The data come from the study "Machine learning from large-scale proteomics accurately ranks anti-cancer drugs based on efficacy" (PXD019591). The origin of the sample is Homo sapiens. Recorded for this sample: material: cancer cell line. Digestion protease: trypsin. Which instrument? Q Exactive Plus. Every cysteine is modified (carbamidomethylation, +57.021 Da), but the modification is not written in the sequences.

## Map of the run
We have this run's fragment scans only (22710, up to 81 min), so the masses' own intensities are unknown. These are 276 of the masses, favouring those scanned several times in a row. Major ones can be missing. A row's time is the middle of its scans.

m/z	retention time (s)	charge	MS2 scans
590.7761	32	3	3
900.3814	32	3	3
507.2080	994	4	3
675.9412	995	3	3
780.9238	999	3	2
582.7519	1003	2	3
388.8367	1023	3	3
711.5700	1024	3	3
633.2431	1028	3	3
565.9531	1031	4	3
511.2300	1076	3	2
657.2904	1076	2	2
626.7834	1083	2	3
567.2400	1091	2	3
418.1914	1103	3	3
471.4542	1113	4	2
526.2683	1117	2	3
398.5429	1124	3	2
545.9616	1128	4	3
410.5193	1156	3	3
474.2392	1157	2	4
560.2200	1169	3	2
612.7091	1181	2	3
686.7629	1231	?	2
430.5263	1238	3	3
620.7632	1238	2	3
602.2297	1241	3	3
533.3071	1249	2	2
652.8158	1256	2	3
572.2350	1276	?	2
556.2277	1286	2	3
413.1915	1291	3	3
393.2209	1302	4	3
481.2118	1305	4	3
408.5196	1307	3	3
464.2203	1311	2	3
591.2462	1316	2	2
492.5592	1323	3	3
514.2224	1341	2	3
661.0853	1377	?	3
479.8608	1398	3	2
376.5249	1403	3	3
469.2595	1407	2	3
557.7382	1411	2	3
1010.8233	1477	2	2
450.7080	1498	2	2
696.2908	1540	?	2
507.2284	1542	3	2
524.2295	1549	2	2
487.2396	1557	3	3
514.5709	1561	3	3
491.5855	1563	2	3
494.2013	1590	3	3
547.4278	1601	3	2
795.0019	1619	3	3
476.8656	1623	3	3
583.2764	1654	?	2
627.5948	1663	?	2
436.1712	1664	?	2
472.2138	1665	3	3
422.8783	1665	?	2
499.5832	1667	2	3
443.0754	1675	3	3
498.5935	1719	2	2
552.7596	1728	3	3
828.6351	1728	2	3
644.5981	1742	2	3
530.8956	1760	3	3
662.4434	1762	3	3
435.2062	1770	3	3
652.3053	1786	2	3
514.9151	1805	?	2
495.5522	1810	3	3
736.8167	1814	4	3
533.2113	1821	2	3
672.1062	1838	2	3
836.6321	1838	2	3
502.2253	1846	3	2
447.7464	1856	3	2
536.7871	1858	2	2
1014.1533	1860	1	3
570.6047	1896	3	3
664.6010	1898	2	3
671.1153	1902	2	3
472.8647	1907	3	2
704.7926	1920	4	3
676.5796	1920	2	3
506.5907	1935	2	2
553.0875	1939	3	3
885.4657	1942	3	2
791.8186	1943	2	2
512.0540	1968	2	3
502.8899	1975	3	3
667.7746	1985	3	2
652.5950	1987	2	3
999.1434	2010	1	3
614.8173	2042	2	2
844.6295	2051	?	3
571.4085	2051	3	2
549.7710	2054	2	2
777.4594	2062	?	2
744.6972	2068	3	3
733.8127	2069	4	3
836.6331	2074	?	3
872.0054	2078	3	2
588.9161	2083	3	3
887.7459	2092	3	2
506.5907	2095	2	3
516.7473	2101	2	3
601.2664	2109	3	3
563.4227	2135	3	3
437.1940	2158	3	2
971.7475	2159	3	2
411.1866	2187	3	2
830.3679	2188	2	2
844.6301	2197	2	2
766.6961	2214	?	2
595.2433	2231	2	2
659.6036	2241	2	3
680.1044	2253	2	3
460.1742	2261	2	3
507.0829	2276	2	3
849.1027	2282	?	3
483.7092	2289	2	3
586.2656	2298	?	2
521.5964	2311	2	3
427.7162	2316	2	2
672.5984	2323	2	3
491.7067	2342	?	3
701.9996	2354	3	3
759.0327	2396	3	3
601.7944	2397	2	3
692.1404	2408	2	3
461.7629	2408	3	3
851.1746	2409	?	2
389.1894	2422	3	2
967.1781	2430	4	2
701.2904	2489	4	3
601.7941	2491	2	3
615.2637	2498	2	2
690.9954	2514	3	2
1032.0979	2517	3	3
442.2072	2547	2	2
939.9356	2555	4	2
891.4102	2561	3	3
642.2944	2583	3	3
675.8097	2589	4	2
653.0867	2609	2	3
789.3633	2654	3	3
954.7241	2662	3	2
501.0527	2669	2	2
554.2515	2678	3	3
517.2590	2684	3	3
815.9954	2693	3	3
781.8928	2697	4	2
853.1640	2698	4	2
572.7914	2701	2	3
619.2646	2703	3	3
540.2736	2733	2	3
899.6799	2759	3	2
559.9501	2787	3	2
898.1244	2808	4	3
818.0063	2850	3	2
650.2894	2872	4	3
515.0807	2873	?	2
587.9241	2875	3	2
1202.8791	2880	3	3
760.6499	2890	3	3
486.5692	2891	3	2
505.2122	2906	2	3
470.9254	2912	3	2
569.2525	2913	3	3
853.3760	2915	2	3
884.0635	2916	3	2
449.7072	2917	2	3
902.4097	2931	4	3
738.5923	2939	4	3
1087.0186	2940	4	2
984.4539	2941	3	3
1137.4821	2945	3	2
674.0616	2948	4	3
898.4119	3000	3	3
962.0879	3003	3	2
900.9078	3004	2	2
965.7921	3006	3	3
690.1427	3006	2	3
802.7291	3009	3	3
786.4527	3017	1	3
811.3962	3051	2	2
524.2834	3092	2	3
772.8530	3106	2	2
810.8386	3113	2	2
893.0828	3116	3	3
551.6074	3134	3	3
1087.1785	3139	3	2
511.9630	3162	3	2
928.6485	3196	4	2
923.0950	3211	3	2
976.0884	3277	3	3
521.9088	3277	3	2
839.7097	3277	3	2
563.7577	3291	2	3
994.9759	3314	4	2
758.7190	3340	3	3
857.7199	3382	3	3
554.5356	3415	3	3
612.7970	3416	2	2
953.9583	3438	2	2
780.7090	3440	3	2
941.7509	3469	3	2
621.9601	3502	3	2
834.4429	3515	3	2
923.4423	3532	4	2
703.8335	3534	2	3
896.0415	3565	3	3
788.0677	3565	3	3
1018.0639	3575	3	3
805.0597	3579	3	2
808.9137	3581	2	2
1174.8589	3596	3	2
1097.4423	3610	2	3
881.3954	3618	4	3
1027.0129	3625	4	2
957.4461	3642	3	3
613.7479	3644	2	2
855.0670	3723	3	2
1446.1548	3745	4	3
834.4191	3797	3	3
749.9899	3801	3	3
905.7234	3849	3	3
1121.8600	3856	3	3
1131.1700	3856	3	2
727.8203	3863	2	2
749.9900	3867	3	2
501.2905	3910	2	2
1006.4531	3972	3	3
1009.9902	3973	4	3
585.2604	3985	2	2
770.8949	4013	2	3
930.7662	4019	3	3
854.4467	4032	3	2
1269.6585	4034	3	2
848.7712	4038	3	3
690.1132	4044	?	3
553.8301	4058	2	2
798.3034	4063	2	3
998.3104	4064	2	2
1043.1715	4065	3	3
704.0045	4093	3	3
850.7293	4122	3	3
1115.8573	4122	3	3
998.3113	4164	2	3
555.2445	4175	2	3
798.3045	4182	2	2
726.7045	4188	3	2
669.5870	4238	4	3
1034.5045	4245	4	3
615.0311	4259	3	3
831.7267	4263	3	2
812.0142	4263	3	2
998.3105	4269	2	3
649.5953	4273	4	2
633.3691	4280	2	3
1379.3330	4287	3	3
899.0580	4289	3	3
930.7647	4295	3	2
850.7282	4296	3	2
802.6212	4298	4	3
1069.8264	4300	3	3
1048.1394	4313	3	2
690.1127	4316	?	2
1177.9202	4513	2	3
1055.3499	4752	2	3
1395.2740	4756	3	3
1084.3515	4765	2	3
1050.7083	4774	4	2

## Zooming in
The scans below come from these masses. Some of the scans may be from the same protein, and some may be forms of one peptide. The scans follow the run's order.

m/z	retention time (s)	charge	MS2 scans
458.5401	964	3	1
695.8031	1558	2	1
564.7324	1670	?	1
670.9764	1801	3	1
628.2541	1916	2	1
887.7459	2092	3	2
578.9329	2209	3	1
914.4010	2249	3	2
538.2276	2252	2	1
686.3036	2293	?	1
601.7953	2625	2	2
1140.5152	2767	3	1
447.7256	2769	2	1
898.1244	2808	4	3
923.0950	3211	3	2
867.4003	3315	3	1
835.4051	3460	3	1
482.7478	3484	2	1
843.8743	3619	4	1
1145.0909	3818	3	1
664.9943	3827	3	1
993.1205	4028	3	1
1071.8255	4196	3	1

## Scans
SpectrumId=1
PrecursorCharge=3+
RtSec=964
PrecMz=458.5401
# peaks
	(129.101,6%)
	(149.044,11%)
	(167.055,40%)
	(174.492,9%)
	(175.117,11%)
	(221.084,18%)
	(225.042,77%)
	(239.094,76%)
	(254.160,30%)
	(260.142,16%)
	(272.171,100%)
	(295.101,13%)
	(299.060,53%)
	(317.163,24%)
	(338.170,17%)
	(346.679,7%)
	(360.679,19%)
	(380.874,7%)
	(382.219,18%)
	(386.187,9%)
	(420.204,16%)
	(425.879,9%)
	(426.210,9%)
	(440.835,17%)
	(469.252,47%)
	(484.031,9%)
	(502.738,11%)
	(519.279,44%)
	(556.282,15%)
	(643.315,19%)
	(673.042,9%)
Call: RPQHNSSGAS[Phospho]PR [99%]
Assignments:
272.17,y2
469.25,y5-H3PO4
519.28,b4
254.16,b2
317.16,b5++
643.32,y7-H3PO4
360.68,b6++
382.22,b3
260.14,b4++
556.28,y6-H3PO4
175.12,y1
502.74,b10-H3PO4++
426.21,prec-H3PO4+++ isotope
425.88,prec-H3PO4+++

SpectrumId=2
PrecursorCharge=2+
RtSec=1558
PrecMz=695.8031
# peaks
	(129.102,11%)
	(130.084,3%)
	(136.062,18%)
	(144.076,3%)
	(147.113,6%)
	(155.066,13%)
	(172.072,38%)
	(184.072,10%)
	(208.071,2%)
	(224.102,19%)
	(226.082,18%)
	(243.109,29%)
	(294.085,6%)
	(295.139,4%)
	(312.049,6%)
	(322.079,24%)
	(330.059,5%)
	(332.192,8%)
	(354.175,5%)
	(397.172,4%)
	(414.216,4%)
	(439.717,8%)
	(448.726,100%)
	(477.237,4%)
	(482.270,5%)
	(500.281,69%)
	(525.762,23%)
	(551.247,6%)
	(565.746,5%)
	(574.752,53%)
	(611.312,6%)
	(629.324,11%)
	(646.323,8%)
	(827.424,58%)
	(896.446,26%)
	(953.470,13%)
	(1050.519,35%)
Call: NGAPGS[Phospho]PTEPAGQK [99%]
Assignments:
448.73,y9-H3PO4++
500.28,y5
827.42,y8
574.75,y11++
172.07,b2
1050.52,y11-H3PO4
243.11,b3
896.45,y9-H3PO4
322.08,int(PGS[Phospho])
525.76,y11-H3PO4++
226.08,b3-NH3
953.47,y10-H3PO4
129.10,y1-H2O
629.32,y6
332.19,y3
611.31,y6-H2O
147.11,y1
354.18,int(PAGQ)
565.75,y11-H2O++
477.24,y10-H3PO4++
414.22,y8++
144.08,a2
130.08,y1-NH3

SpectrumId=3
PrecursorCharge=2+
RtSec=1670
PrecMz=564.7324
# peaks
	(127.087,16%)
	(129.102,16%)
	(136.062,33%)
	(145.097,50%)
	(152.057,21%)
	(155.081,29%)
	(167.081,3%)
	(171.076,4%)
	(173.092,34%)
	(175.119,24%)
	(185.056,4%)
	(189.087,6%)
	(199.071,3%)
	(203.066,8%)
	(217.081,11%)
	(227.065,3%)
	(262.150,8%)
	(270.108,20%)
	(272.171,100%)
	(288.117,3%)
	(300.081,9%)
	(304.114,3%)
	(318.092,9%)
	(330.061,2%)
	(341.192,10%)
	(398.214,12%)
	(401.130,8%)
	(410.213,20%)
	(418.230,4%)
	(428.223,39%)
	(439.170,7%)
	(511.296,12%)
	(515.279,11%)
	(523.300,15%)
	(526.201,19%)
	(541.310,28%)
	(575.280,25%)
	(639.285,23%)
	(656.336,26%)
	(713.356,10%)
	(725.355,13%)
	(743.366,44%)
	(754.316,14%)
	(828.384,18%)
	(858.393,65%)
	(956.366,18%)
Call: ATDSDLSS[Phospho]PR [99%]
Assignments:
272.17,y2
858.39,y8-H3PO4
145.10,a2
743.37,y7-H3PO4
428.22,y4-H3PO4
173.09,b2
155.08,b2-H2O
541.31,y5-H3PO4
656.34,y6-H3PO4
175.12,y1
639.29,y5
270.11,b3-H2O
526.20,y4
956.37,y8
754.32,y6
217.08,int(TD)
341.19,y3-H3PO4
318.09,int(DSD)
300.08,int(DSD-H2O)
203.07,int(DS)
439.17,y3
189.09,int(TD-CO)
185.06,int(DS-H2O)
199.07,int(TD-H2O)
304.11,int(TDS)
288.12,b3

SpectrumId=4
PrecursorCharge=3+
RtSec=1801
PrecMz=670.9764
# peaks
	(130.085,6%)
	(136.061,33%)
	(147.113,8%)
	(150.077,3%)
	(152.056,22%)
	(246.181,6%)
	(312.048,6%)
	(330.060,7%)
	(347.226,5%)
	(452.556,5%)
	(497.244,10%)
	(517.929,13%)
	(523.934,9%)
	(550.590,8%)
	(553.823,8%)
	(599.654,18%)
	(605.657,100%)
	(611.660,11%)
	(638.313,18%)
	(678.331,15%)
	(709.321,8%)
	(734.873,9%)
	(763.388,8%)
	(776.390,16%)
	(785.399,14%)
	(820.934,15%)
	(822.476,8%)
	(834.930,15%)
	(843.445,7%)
Call: AVS[Phospho]REDS[Phospho]QRPGAHLTVK [90%]
Assignments:
638.31,prec-H3PO4+++
147.11,y1
822.48,y8
553.82,y10++
130.09,y1-NH3
246.18,y2
347.23,y3

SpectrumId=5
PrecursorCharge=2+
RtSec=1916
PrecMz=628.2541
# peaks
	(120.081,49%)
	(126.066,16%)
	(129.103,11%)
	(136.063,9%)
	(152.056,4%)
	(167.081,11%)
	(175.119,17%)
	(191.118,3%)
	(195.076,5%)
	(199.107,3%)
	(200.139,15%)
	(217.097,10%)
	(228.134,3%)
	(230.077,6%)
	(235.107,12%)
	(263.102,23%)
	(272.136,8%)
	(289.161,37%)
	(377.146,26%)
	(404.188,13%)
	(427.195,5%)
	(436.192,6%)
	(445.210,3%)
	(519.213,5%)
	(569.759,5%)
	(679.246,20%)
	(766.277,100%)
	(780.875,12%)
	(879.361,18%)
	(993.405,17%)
Call: FDNISCDDNR [99%]
Assignments:
766.28,y6
120.08,immonium F
289.16,y2
377.15,b3
263.10,b2
679.25,y5
879.36,y7
993.41,y8
175.12,y1
200.14,int(NI-CO)
404.19,y3
235.11,a2
272.14,y2-NH3
230.08,int(DN)
519.21,y4
228.13,int(NI)

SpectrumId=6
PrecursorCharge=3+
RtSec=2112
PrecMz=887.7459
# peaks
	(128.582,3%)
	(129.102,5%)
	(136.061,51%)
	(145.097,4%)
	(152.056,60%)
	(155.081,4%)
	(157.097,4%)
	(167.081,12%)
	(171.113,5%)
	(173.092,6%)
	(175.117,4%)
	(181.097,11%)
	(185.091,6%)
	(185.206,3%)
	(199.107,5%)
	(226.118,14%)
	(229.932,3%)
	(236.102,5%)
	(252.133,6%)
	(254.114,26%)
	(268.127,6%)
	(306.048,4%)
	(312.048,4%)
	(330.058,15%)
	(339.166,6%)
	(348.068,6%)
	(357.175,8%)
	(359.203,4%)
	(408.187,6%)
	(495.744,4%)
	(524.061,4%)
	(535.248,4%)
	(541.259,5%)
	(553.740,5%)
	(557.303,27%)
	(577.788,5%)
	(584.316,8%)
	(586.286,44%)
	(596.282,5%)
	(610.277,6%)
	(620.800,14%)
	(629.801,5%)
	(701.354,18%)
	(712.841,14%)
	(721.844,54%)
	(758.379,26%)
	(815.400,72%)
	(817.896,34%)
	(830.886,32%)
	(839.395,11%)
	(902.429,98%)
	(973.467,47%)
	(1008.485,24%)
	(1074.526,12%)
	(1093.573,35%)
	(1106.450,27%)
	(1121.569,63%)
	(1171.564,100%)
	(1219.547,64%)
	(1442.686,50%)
Call: ATASPRPS[Phospho]SGNIPSSPTASGGGSPTSPR [50%] / ATASPRPSS[Phospho]GNIPSSPTASGGGSPTSPR [35%] / ATAS[Phospho]PRPSSGNIPSSPTASGGGSPTSPR [15%]
Positional isomers that this scan does not fully resolve.
Assignments under the best match:
1171.56,y13
902.43,y10
815.40,y9
1219.55,b12
1121.57,b12-H3PO4
721.84,y16++
1442.69,y16
973.47,y11
586.29,y13++
557.30,y5
1106.45,b11
758.38,y8
1008.49,b11-H3PO4
701.35,y7
620.80,y14-H2O++
226.12,b3-H2O
712.84,y16-H2O++
1074.53,y12
167.08,int(SP-H2O)
181.10,int(PT-H2O)
584.32,b6
357.18,int(TASP)
173.09,b2
610.28,b12++
185.09,int(SP)
629.80,y14++
171.11,int(PT-CO)
553.74,b11++
199.11,int(PT)
541.26,int(PSSPTA)
155.08,b2-H2O
157.10,int(SP-CO)
359.20,y3
175.12,y1
145.10,a2

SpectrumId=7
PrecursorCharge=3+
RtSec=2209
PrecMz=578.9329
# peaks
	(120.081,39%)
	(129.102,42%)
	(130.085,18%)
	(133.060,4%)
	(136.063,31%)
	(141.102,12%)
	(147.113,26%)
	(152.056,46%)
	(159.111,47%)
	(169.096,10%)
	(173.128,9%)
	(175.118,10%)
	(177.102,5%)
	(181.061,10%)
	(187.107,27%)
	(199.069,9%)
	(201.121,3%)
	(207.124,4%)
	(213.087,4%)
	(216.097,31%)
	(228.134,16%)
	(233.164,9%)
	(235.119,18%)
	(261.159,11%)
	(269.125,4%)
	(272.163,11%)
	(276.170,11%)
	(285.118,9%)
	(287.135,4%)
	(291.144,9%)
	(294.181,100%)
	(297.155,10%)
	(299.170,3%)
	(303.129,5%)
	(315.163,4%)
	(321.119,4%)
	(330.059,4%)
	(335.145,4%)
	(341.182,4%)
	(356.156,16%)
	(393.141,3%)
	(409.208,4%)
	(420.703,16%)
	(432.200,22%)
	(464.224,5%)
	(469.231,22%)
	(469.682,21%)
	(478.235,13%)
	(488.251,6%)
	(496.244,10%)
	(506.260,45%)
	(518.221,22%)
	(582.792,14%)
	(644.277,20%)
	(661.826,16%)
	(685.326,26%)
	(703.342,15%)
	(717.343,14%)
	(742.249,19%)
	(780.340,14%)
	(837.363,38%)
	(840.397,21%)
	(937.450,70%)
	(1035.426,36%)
Call: VSQSALNPHQS[Phospho]PDFK [99%]
Assignments:
294.18,y2
937.45,y8-H3PO4
159.11,a2
506.26,y4
129.10,y1-H2O
120.08,immonium F
1035.43,y8
216.10,int(SQ)
187.11,b2
147.11,y1
469.23,y8-H3PO4++
518.22,y8++
840.40,y7-H3PO4
130.09,y1-NH3
235.12,int(PH)
661.83,y12-H3PO4++
228.13,int(LN)
420.70,y7-H3PO4++
703.34,y6-H3PO4
582.79,y10-H3PO4++
276.17,y2-H2O
297.16,b3-H2O
169.10,b2-H2O
285.12,int(SQS-H2O)
488.25,y4-H2O
303.13,int(SQS)
207.12,int(PH-CO)
213.09,int(PD)
409.21,y3
315.16,b3
287.14,int(QSA)
269.13,int(QSA-H2O)
299.17,int(ALN)

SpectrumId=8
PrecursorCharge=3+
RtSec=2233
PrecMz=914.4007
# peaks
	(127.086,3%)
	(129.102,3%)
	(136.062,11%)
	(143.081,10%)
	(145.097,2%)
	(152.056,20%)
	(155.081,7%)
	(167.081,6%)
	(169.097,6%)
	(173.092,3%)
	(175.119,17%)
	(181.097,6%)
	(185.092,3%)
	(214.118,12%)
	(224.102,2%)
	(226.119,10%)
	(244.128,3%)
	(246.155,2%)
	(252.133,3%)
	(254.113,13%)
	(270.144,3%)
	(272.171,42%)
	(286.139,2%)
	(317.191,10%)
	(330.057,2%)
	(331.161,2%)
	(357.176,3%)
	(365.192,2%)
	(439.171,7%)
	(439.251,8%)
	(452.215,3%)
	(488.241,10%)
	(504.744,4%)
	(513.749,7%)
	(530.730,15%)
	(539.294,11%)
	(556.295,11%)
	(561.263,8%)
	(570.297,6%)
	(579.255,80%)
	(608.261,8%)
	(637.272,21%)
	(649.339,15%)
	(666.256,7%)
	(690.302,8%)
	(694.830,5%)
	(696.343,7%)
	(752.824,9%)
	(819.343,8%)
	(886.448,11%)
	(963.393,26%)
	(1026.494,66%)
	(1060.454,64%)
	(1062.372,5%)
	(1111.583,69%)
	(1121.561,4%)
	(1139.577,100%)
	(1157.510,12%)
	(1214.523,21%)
Call: ATASPRPSSGNIPSSPTAS[Phospho]GGGSPTS[Phospho]PR [45%] / ATASPRPSSGNIPSSPTASGGGS[Phospho]PTS[Phospho]PR [35%]
Positional isomers that this scan does not fully resolve.
Assignments under the best match:
1139.58,b12
1111.58,a12
1026.49,b11
272.17,y2
637.27,y5
175.12,y1
1157.51,y23++
539.29,y5-H3PO4
226.12,b3-H2O
752.82,y16-H3PO4++
513.75,b11++
155.08,b2-H2O
439.17,y3
666.26,y13++
570.30,b12++
167.08,int(SP-H2O)
1062.37,y10
504.74,b11-H2O++
1121.56,b12-H2O
252.13,int(PTA-H2O)
173.09,b2
185.09,int(SP)
244.13,b3
357.18,int(TASP)
270.14,int(PTA)
331.16,b4
145.10,a2
286.14,int(SPT)

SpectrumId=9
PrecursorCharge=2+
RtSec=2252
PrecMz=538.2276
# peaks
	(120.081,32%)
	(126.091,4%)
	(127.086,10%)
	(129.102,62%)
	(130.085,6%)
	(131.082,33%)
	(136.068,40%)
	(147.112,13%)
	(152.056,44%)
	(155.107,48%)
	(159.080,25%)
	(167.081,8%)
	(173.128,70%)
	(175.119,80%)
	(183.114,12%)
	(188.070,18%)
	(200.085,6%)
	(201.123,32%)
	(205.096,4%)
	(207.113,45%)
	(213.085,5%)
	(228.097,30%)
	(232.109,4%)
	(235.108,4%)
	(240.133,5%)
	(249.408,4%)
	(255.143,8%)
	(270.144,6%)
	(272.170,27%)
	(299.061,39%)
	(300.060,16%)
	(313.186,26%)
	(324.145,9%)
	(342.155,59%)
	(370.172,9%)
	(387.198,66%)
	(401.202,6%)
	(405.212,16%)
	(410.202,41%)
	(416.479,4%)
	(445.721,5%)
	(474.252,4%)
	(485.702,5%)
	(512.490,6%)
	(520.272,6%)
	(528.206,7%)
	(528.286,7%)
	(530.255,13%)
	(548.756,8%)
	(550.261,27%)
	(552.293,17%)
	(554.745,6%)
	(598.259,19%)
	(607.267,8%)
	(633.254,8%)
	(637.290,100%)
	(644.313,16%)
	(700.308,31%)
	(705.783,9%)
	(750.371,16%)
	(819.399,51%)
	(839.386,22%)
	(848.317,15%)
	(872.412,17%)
Call: SAS[Phospho]LSYPDR [98%]
Assignments:
637.29,y5
175.12,y1
387.20,y3
819.40,y7-H3PO4
410.20,y7-H3PO4++
131.08,a2
228.10,b3-H3PO4
550.26,y4
750.37,y6
370.17,y3-NH3
485.70,y8-H2O++
445.72,y8-H3PO4++

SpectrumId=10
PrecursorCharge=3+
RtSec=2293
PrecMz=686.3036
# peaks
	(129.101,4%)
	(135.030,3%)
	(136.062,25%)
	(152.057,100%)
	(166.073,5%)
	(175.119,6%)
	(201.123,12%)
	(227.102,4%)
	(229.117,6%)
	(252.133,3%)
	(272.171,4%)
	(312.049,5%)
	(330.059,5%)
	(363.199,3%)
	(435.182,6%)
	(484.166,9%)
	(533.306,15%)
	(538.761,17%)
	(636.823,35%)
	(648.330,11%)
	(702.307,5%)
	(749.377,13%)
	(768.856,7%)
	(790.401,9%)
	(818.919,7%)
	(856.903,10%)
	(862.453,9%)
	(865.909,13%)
Call: VEPPHSS[Phospho]HEDLTDGLSTR [45%] / VEPPHS[Phospho]SHEDLTDGLSTR [45%]
Positional isomers that this scan does not fully resolve.
Assignments under the best match:
533.31,y5
749.38,y7
865.91,y16-H3PO4++
201.12,a2
648.33,y6
862.45,y8
768.86,y14-H3PO4++
229.12,b2
175.12,y1
363.20,y3

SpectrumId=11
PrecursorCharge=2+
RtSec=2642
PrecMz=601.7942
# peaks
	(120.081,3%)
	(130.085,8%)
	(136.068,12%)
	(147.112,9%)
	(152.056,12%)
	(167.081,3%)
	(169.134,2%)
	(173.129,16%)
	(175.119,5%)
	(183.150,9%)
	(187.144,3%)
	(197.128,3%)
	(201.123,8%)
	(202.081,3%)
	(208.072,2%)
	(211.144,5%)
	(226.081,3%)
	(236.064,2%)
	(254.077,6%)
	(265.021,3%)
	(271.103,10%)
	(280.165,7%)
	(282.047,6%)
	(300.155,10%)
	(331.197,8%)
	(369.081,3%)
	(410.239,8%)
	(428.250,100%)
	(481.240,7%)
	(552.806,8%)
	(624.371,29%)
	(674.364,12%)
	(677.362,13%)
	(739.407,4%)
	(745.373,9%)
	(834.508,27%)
Call: SNS[Phospho]PLPVPPSK [50%] / S[Phospho]NSPLPVPPSK [45%]
Positional isomers that this scan does not fully resolve.
Assignments under the best match:
428.25,y4
624.37,y6
834.51,y8
677.36,b7-H3PO4
271.10,b3-H3PO4
183.15,int(PL-CO)
147.11,y1
552.81,prec-H3PO4++
331.20,y3
410.24,y4-H2O
130.09,y1-NH3
481.24,b5-H3PO4
282.05,int(NS[Phospho])
211.14,int(PL)
197.13,int(PV)
369.08,b3
202.08,b2
169.13,int(PV-CO)

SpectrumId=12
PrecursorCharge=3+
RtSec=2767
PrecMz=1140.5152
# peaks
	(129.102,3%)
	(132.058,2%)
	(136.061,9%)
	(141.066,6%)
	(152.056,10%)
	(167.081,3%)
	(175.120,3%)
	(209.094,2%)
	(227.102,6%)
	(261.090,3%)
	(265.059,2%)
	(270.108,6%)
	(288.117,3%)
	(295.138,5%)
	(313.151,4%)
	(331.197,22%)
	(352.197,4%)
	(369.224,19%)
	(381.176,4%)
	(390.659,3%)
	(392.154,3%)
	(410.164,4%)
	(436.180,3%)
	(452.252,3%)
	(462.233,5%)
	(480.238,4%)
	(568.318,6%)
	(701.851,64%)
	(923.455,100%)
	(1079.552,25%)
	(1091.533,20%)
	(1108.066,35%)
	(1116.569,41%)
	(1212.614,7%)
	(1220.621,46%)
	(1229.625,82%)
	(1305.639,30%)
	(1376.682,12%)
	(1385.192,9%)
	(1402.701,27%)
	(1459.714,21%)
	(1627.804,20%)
Call: GTEPS[Phospho]PGGTPQPSRPVS[Phospho]PAGPPEGVPEEAQPPR [60%] / GTEPS[Phospho]PGGTPQPS[Phospho]RPVSPAGPPEGVPEEAQPPR [10%] / GTEPSPGGT[Phospho]PQPSRPVS[Phospho]PAGPPEGVPEEAQPPR [10%]
Positional isomers that this scan does not fully resolve.
Assignments under the best match:
923.46,y8
1229.63,y24-H3PO4++
701.85,y13++
1305.64,y12
1402.70,y13
1079.55,y10
1459.71,y14
1627.80,y16
369.22,y3
227.10,int(EP)
568.32,y5
141.07,b2-H2O
270.11,b3-H2O
462.23,y8++
295.14,int(QPS-H2O)
352.20,y3-NH3
313.15,int(QPS)
381.18,int(GPPE)
175.12,y1
288.12,b3
265.06,int(PS[Phospho])
209.09,int(EP-H2O)

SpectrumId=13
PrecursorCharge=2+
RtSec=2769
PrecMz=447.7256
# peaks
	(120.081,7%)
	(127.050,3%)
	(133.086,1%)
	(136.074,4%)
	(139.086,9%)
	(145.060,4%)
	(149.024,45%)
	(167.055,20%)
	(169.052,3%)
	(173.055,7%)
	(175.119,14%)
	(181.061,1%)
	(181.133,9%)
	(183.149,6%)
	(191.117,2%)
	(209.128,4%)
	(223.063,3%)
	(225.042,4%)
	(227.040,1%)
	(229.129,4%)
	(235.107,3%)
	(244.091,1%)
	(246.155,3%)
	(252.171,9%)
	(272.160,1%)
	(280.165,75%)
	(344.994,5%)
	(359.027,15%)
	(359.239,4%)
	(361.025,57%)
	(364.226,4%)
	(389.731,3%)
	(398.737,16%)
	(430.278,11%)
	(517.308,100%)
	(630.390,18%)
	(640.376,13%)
Call: S[Phospho]PLSALAR [99%]
Assignments:
517.31,y5
280.17,b3-H3PO4
630.39,y6
398.74,prec-H3PO4++
175.12,y1
430.28,y4
229.13,y2-NH3
364.23,y7++
359.24,y3
246.16,y2
272.16,int(LSA)

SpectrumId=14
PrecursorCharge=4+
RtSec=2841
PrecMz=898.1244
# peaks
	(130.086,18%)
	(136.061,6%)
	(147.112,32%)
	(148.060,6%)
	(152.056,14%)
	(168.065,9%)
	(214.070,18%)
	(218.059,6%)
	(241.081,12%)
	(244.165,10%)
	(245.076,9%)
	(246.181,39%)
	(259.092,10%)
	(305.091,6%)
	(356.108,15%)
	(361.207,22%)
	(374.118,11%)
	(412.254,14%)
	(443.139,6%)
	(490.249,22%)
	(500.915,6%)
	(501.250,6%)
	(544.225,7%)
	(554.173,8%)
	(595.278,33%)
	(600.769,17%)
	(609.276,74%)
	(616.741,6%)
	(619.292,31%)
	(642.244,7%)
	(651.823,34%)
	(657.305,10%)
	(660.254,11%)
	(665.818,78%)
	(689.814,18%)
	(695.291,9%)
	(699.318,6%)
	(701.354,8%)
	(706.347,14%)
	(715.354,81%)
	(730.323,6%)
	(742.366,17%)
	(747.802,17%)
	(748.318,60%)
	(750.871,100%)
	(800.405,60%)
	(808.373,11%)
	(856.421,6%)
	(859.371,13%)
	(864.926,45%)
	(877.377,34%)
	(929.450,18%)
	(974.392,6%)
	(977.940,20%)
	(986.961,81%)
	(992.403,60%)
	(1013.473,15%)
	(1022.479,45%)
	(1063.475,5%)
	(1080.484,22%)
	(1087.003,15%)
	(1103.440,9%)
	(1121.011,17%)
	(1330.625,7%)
Call: unknown

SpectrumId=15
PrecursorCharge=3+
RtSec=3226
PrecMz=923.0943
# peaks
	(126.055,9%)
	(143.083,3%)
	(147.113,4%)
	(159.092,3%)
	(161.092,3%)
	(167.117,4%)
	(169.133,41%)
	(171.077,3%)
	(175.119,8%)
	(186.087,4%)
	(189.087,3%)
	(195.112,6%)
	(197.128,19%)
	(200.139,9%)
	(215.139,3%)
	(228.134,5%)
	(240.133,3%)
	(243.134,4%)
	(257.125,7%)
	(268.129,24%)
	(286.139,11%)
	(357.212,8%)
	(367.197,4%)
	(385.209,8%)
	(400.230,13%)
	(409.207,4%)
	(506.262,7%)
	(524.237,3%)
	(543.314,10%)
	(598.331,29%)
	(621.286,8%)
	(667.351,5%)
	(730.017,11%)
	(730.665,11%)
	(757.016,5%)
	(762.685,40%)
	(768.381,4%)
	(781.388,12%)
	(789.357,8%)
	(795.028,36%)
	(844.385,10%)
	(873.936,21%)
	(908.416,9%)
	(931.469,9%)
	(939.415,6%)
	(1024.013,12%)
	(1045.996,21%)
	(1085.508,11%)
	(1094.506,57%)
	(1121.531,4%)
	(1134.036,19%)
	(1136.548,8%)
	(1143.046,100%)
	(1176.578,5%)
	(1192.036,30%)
Call: STPVPPPVDDTWLQSASSHS[Phospho]PTPQR [80%]
Assignments:
1143.05,y21-H3PO4++
169.13,int(PV-CO)
1192.04,y21++
598.33,y5
268.13,b3-H2O
1046.00,y19-H3PO4++
197.13,int(PV)
400.23,y3
286.14,b3
621.29,int(PPPVDD)
1136.55,y11-H3PO4
357.21,a4
385.21,b4
175.12,y1
506.26,int(PPPVD)
939.42,y16++
195.11,int(PP)
667.35,y6-H3PO4
167.12,int(PP-CO)
367.20,b4-H2O
409.21,int(PPVD)
524.24,int(PPVDD)
159.09,immonium W
171.08,b2-H2O
189.09,b2
161.09,a2

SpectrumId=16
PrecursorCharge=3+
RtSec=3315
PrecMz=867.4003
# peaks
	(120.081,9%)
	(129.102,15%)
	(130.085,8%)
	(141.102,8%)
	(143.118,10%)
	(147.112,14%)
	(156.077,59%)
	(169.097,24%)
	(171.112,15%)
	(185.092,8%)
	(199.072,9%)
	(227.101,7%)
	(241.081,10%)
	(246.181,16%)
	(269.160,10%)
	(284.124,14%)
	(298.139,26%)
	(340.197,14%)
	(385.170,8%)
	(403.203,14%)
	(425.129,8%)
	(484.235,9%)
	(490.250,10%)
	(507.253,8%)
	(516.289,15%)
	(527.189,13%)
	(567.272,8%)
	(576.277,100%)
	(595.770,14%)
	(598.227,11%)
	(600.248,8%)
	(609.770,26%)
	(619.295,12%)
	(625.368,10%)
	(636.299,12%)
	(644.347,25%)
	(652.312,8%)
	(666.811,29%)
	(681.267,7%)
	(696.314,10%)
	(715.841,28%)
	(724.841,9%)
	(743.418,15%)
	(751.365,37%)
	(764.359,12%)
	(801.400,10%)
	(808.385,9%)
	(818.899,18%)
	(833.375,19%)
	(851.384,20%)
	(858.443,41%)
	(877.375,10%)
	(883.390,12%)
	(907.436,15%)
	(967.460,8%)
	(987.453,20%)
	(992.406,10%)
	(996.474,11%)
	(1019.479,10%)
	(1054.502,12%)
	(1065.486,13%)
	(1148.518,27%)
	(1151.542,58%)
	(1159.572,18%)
Call: ATEPPPSQEGASPAEPSVY[Phospho]ATLAIH [90%]
Assignments:
576.28,y10++
156.08,y1
1151.54,y10
715.84,y13-H2O++
298.14,int(PAE)
284.12,b3-H2O
340.20,y3
1065.49,b11
527.19,int(PSVY[Phospho])
1054.50,y9
636.30,int(PPPSQE)
598.23,int(PSVY[Phospho]A)
625.37,y6
269.16,y2
484.24,y8++
724.84,y13++
808.39,b8
507.25,int(PPPSQ)
967.46,y8
567.27,y10-H2O++
385.17,int(SPAE)

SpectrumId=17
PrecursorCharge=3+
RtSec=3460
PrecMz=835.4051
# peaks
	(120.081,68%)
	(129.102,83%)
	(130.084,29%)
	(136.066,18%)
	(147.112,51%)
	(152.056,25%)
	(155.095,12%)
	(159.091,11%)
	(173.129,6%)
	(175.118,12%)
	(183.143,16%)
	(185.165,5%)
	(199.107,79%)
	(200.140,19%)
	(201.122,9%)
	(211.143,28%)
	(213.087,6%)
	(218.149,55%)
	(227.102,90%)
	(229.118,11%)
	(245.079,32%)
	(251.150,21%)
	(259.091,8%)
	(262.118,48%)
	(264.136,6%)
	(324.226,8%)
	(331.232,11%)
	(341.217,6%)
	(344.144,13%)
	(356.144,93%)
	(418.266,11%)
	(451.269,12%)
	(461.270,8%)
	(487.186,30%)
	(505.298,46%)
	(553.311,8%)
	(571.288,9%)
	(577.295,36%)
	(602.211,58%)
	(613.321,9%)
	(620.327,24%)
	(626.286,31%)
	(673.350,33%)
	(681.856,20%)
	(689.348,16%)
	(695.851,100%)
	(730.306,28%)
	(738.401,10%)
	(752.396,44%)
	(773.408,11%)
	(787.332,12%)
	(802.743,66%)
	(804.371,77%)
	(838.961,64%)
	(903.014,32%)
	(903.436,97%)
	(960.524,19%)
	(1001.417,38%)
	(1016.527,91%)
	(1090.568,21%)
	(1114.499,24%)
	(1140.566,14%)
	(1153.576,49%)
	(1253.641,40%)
Call: PEEMDKPLISLHLVDS[Phospho]DSSLAK [99%]
Assignments:
695.85,b12++
903.44,y9-H3PO4
356.14,b3
1016.53,y10-H3PO4
227.10,b2
129.10,y1-H2O
199.11,a2
804.37,y8-H3PO4
802.74,prec-H3PO4+++
838.96,y16-H3PO4++
602.21,b5
218.15,y2
147.11,y1
1153.58,y11-H3PO4
505.30,y5
752.40,b13++
1253.64,b11
1001.42,y9
577.30,y11-H3PO4++
903.01,y17-H3PO4++
626.29,y11++
487.19,b4
130.08,y1-NH3
730.31,b6
211.14,int(PL)
1114.50,y10
620.33,y6
1090.57,y20-H3PO4++
251.15,int(LH)
200.14,y2-H2O
960.52,y18-H3PO4++
689.35,y7-H3PO4
1140.57,b10
787.33,y7
331.23,y3
418.27,y4
201.12,y2-NH3
324.23,int(PLI)
259.09,int(EE)

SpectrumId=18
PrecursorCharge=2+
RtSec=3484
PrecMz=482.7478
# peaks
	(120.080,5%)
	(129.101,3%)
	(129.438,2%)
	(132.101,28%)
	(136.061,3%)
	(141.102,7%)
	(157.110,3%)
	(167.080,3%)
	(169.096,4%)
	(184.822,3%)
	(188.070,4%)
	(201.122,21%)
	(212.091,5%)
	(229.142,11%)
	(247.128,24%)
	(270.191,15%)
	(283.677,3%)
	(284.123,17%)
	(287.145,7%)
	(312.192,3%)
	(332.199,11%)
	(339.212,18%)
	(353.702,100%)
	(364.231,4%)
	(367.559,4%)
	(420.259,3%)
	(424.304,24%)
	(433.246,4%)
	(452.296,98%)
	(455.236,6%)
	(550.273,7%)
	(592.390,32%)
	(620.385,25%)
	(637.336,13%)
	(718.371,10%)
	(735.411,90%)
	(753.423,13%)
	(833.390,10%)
Call: RLS[Phospho]LPADI [99%]
Assignments:
452.30,b4-H3PO4
735.41,b7-H3PO4
132.10,y1
620.39,b6-H3PO4
247.13,y2
339.21,b3-H3PO4
284.12,int(PAD)
270.19,b2
833.39,b7
550.27,b4
141.10,int(PA-CO)
169.10,int(PA)

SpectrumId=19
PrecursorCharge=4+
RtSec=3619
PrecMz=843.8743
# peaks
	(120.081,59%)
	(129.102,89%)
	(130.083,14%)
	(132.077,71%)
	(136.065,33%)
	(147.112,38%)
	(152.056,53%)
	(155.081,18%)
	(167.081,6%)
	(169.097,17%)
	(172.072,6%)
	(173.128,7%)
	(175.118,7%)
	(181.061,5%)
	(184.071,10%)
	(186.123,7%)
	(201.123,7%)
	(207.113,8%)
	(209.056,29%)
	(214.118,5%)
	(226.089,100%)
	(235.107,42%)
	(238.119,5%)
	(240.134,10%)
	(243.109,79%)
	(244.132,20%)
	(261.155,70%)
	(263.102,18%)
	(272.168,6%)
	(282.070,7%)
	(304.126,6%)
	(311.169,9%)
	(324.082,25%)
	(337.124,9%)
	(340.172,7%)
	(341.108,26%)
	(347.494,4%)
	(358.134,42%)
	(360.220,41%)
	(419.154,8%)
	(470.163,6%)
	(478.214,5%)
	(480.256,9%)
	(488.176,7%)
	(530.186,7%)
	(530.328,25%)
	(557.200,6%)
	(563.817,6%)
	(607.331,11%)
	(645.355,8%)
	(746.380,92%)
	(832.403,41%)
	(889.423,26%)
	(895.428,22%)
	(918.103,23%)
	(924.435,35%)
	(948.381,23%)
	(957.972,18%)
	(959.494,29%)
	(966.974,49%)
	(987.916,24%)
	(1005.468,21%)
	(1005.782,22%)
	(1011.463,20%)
Call: NQDFSSFDDTGKS[Phospho]SLGDMFSPIRDDAVVNK [45%] / NQDFSSFDDTGKSS[Phospho]LGDMFSPIRDDAVVNK [40%]
Positional isomers that this scan does not fully resolve.
Assignments under the best match:
746.38,y13++
129.10,y1-H2O
243.11,b2
261.16,y2
120.08,immonium F
966.97,y18-H3PO4++
235.11,int(FS)
358.13,b3
360.22,y3
832.40,y15++
147.11,y1
341.11,b3-NH3
530.33,y5
948.38,b25+++
1005.78,y27+++
244.13,y2-NH3
263.10,int(DF)
607.33,y11++
207.11,int(FS-CO)
645.36,y6
186.12,int(GK)
488.18,b4-NH3
201.12,int(SL)
173.13,int(SL-CO)
563.82,y10++
214.12,int(VN)

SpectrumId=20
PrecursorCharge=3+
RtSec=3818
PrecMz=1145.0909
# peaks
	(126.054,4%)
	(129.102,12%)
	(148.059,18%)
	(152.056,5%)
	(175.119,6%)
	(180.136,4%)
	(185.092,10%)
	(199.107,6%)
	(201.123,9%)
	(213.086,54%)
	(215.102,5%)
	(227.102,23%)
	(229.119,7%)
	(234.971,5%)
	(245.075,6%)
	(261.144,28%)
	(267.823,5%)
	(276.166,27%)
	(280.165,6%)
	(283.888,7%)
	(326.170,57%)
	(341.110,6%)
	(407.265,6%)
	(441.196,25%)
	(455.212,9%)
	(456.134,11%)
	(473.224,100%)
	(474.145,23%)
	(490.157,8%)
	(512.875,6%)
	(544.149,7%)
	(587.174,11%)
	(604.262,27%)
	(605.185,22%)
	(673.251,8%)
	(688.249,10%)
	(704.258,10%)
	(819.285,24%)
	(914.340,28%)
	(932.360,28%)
Call: MGGDEDVDLPEVDGADDDSQDS[Phospho]DDEKMPDLE [55%] / MGGDEDVDLPEVDGADDDS[Phospho]QDSDDEKMPDLE [35%]
Positional isomers that this scan does not fully resolve.
Assignments under the best match:
473.22,y4
326.17,int(DLP)
213.09,int(PD)
261.14,y2
932.36,b9
914.34,b9-H2O
604.26,y5
441.20,int(PEVD)
819.29,b8
227.10,int(PE)
605.19,b6
148.06,y1
587.17,b6-H2O
185.09,int(PD-CO)
704.26,b7
455.21,y4-H2O
201.12,int(DL-CO)
490.16,b5
229.12,int(DL)
245.08,int(DE)
199.11,int(PE-CO)
215.10,int(DV)

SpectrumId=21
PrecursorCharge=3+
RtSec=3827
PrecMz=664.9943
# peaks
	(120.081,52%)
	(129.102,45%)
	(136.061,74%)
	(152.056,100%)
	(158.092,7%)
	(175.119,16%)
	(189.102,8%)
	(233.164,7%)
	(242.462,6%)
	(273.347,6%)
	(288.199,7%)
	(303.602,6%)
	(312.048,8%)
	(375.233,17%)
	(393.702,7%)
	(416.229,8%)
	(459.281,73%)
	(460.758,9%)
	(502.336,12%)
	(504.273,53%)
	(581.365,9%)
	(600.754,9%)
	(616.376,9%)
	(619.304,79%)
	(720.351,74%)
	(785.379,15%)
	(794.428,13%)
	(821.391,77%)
Call: KLFIGGLS[Phospho]FETTDESLR [99%]
Assignments:
619.30,y5
821.39,y7
720.35,y6
504.27,y4
120.08,immonium F
375.23,y3
175.12,y1
502.34,b4
616.38,b6
158.09,y1-NH3
288.20,y2

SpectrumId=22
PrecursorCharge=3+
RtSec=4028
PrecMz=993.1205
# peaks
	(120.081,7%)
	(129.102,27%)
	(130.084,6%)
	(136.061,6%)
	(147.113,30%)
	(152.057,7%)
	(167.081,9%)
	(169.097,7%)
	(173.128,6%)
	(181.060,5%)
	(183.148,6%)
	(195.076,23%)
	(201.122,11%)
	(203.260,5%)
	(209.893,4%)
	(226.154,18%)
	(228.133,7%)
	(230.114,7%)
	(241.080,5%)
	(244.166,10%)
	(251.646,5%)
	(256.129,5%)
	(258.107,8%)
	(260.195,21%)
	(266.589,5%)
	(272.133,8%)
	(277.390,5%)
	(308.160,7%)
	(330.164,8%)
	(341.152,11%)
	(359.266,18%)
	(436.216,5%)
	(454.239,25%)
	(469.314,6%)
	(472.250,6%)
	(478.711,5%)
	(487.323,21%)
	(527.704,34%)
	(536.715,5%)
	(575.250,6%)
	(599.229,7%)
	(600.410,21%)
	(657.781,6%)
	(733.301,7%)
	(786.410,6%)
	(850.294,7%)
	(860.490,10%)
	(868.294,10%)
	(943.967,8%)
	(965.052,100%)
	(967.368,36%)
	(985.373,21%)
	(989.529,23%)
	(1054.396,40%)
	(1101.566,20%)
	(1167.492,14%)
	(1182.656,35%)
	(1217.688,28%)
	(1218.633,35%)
Call: RDS[Phospho]ICSSVSLESSAAETQEEMLQVLK [50%] / RDSICS[Phospho]SVSLESSAAETQEEMLQVLK [35%] / RDSICSS[Phospho]VSLESSAAETQEEMLQVLK [10%]
Positional isomers that this scan does not fully resolve.
Assignments under the best match:
1054.40,b9-H2O
967.37,b8-H2O
1218.63,y10
527.70,b9-H2O++
147.11,y1
129.10,y1-H2O
454.24,b4-H3PO4
989.53,y8
985.37,b8
600.41,y5
260.20,y2
487.32,y4
359.27,y3
1167.49,b10-H2O
341.15,b3-H3PO4
201.12,int(SL)
860.49,y7
868.29,b7-H2O
244.17,y4++
330.16,int(SLE)
272.13,b2
258.11,int(QE)
228.13,int(QV)
230.11,int(TQ)
130.08,y1-NH3
173.13,int(SL-CO)
469.31,y4-H2O
657.78,b11++
536.72,b9++

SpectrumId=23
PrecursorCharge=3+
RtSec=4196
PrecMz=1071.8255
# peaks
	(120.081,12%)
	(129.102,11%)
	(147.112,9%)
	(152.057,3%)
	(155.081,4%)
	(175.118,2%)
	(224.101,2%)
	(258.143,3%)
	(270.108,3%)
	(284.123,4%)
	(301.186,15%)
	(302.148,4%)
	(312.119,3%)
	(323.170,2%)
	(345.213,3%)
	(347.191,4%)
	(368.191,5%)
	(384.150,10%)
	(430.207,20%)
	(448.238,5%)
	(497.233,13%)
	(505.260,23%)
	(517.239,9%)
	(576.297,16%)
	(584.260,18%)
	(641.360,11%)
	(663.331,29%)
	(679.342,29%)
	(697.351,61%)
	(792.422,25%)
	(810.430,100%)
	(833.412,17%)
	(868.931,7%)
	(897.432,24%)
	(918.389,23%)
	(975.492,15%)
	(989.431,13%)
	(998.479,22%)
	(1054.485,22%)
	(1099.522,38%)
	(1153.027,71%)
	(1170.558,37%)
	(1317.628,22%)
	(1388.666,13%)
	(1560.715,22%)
Call: LGGS[Phospho]AESLIPGFQSTQGDAFATTSFSAGTAEK [70%] / LGGSAES[Phospho]LIPGFQSTQGDAFATTSFSAGTAEK [25%]
Positional isomers that this scan does not fully resolve.
Assignments under the best match:
810.43,b9-H3PO4
697.35,b8-H3PO4
1099.52,y11
1170.56,y12
663.33,y7
897.43,y9
505.26,y5
1560.72,y16
998.48,y10
1317.63,y13
430.21,int(PGFQ)
584.26,b7-H3PO4
576.30,y6
497.23,b6-H3PO4
1388.67,y14
120.08,immonium F
129.10,y1-H2O
517.24,int(PGFQS)
147.11,y1
368.19,b5-H3PO4
448.24,y4
155.08,int(PG)
347.19,y3
302.15,int(PGF)
258.14,y2-H2O

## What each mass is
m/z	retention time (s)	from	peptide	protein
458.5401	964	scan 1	RPQHNSSGAS[Phospho]PR	BUD13
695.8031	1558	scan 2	NGAPGS[Phospho]PTEPAGQK	MYBBP1A
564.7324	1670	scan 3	ATDSDLSS[Phospho]PR	BUD13
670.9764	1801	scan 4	AVS[Phospho]REDS[Phospho]QRPGAHLTVK	HNRNPA1 (or a close relative)
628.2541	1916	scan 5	FDNISCDDNR	LSM14A
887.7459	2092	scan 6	ATASPRPS[Phospho]SGNIPSSPTASGGGSPTSPR (site uncertain)	BIN2
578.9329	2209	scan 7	VSQSALNPHQS[Phospho]PDFK	MAP3K20
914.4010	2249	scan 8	ATASPRPSSGNIPSSPTAS[Phospho]GGGSPTS[Phospho]PR (site uncertain)	BIN2
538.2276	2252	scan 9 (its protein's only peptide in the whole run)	SAS[Phospho]LSYPDR	CNNM4 (rests on one peptide)
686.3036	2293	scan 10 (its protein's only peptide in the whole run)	VEPPHSS[Phospho]HEDLTDGLSTR (site uncertain)	TMEM94 (rests on one peptide)
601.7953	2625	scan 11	SNS[Phospho]PLPVPPSK (site uncertain)	SRSF6
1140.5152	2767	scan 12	GTEPS[Phospho]PGGTPQPSRPVS[Phospho]PAGPPEGVPEEAQPPR (site uncertain)	BCL7C
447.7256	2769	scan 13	S[Phospho]PLSALAR	MYBBP1A
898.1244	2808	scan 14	unknown	-
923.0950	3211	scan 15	STPVPPPVDDTWLQSASSHS[Phospho]PTPQR (uncertain)	DNM2, if the peptide is right
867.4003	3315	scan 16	ATEPPPSQEGASPAEPSVY[Phospho]ATLAIH	LILRB4
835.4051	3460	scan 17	PEEMDKPLISLHLVDS[Phospho]DSSLAK	STEAP3
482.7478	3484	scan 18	RLS[Phospho]LPADI	CDK17 (or a close relative)
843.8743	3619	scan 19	NQDFSSFDDTGKS[Phospho]SLGDMFSPIRDDAVVNK (site uncertain)	NEDD1
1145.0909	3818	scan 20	MGGDEDVDLPEVDGADDDSQDS[Phospho]DDEKMPDLE (site uncertain)	PTGES3
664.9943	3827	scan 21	KLFIGGLS[Phospho]FETTDESLR	HNRNPA1 (or a close relative)
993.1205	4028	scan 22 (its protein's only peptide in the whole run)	RDS[Phospho]ICSSVSLESSAAETQEEMLQVLK (site uncertain)	GOLGA3 (rests on one peptide)
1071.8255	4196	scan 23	LGGS[Phospho]AESLIPGFQSTQGDAFATTSFSAGTAEK (site uncertain)	AAK1

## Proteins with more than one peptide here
- Scans 1 and 3: 2 peptides of BUD13 homolog (BUD13, Q9BRD0). These scans cover residues 205-216 and 351-360 of its 619 residues.
- Scans 2 and 13: 2 peptides of Myb-binding protein 1A (MYBBP1A, Q9BQG0). These scans cover residues 1262-1275 and 1290-1297 of its 1328 residues.
- Scans 4 and 21: 2 peptides of Heterogeneous nuclear ribonucleoprotein A1 (HNRNPA1, P09651). These scans cover residues 15-31 and 89-105 of its 372 residues. Each could also come from a close relative.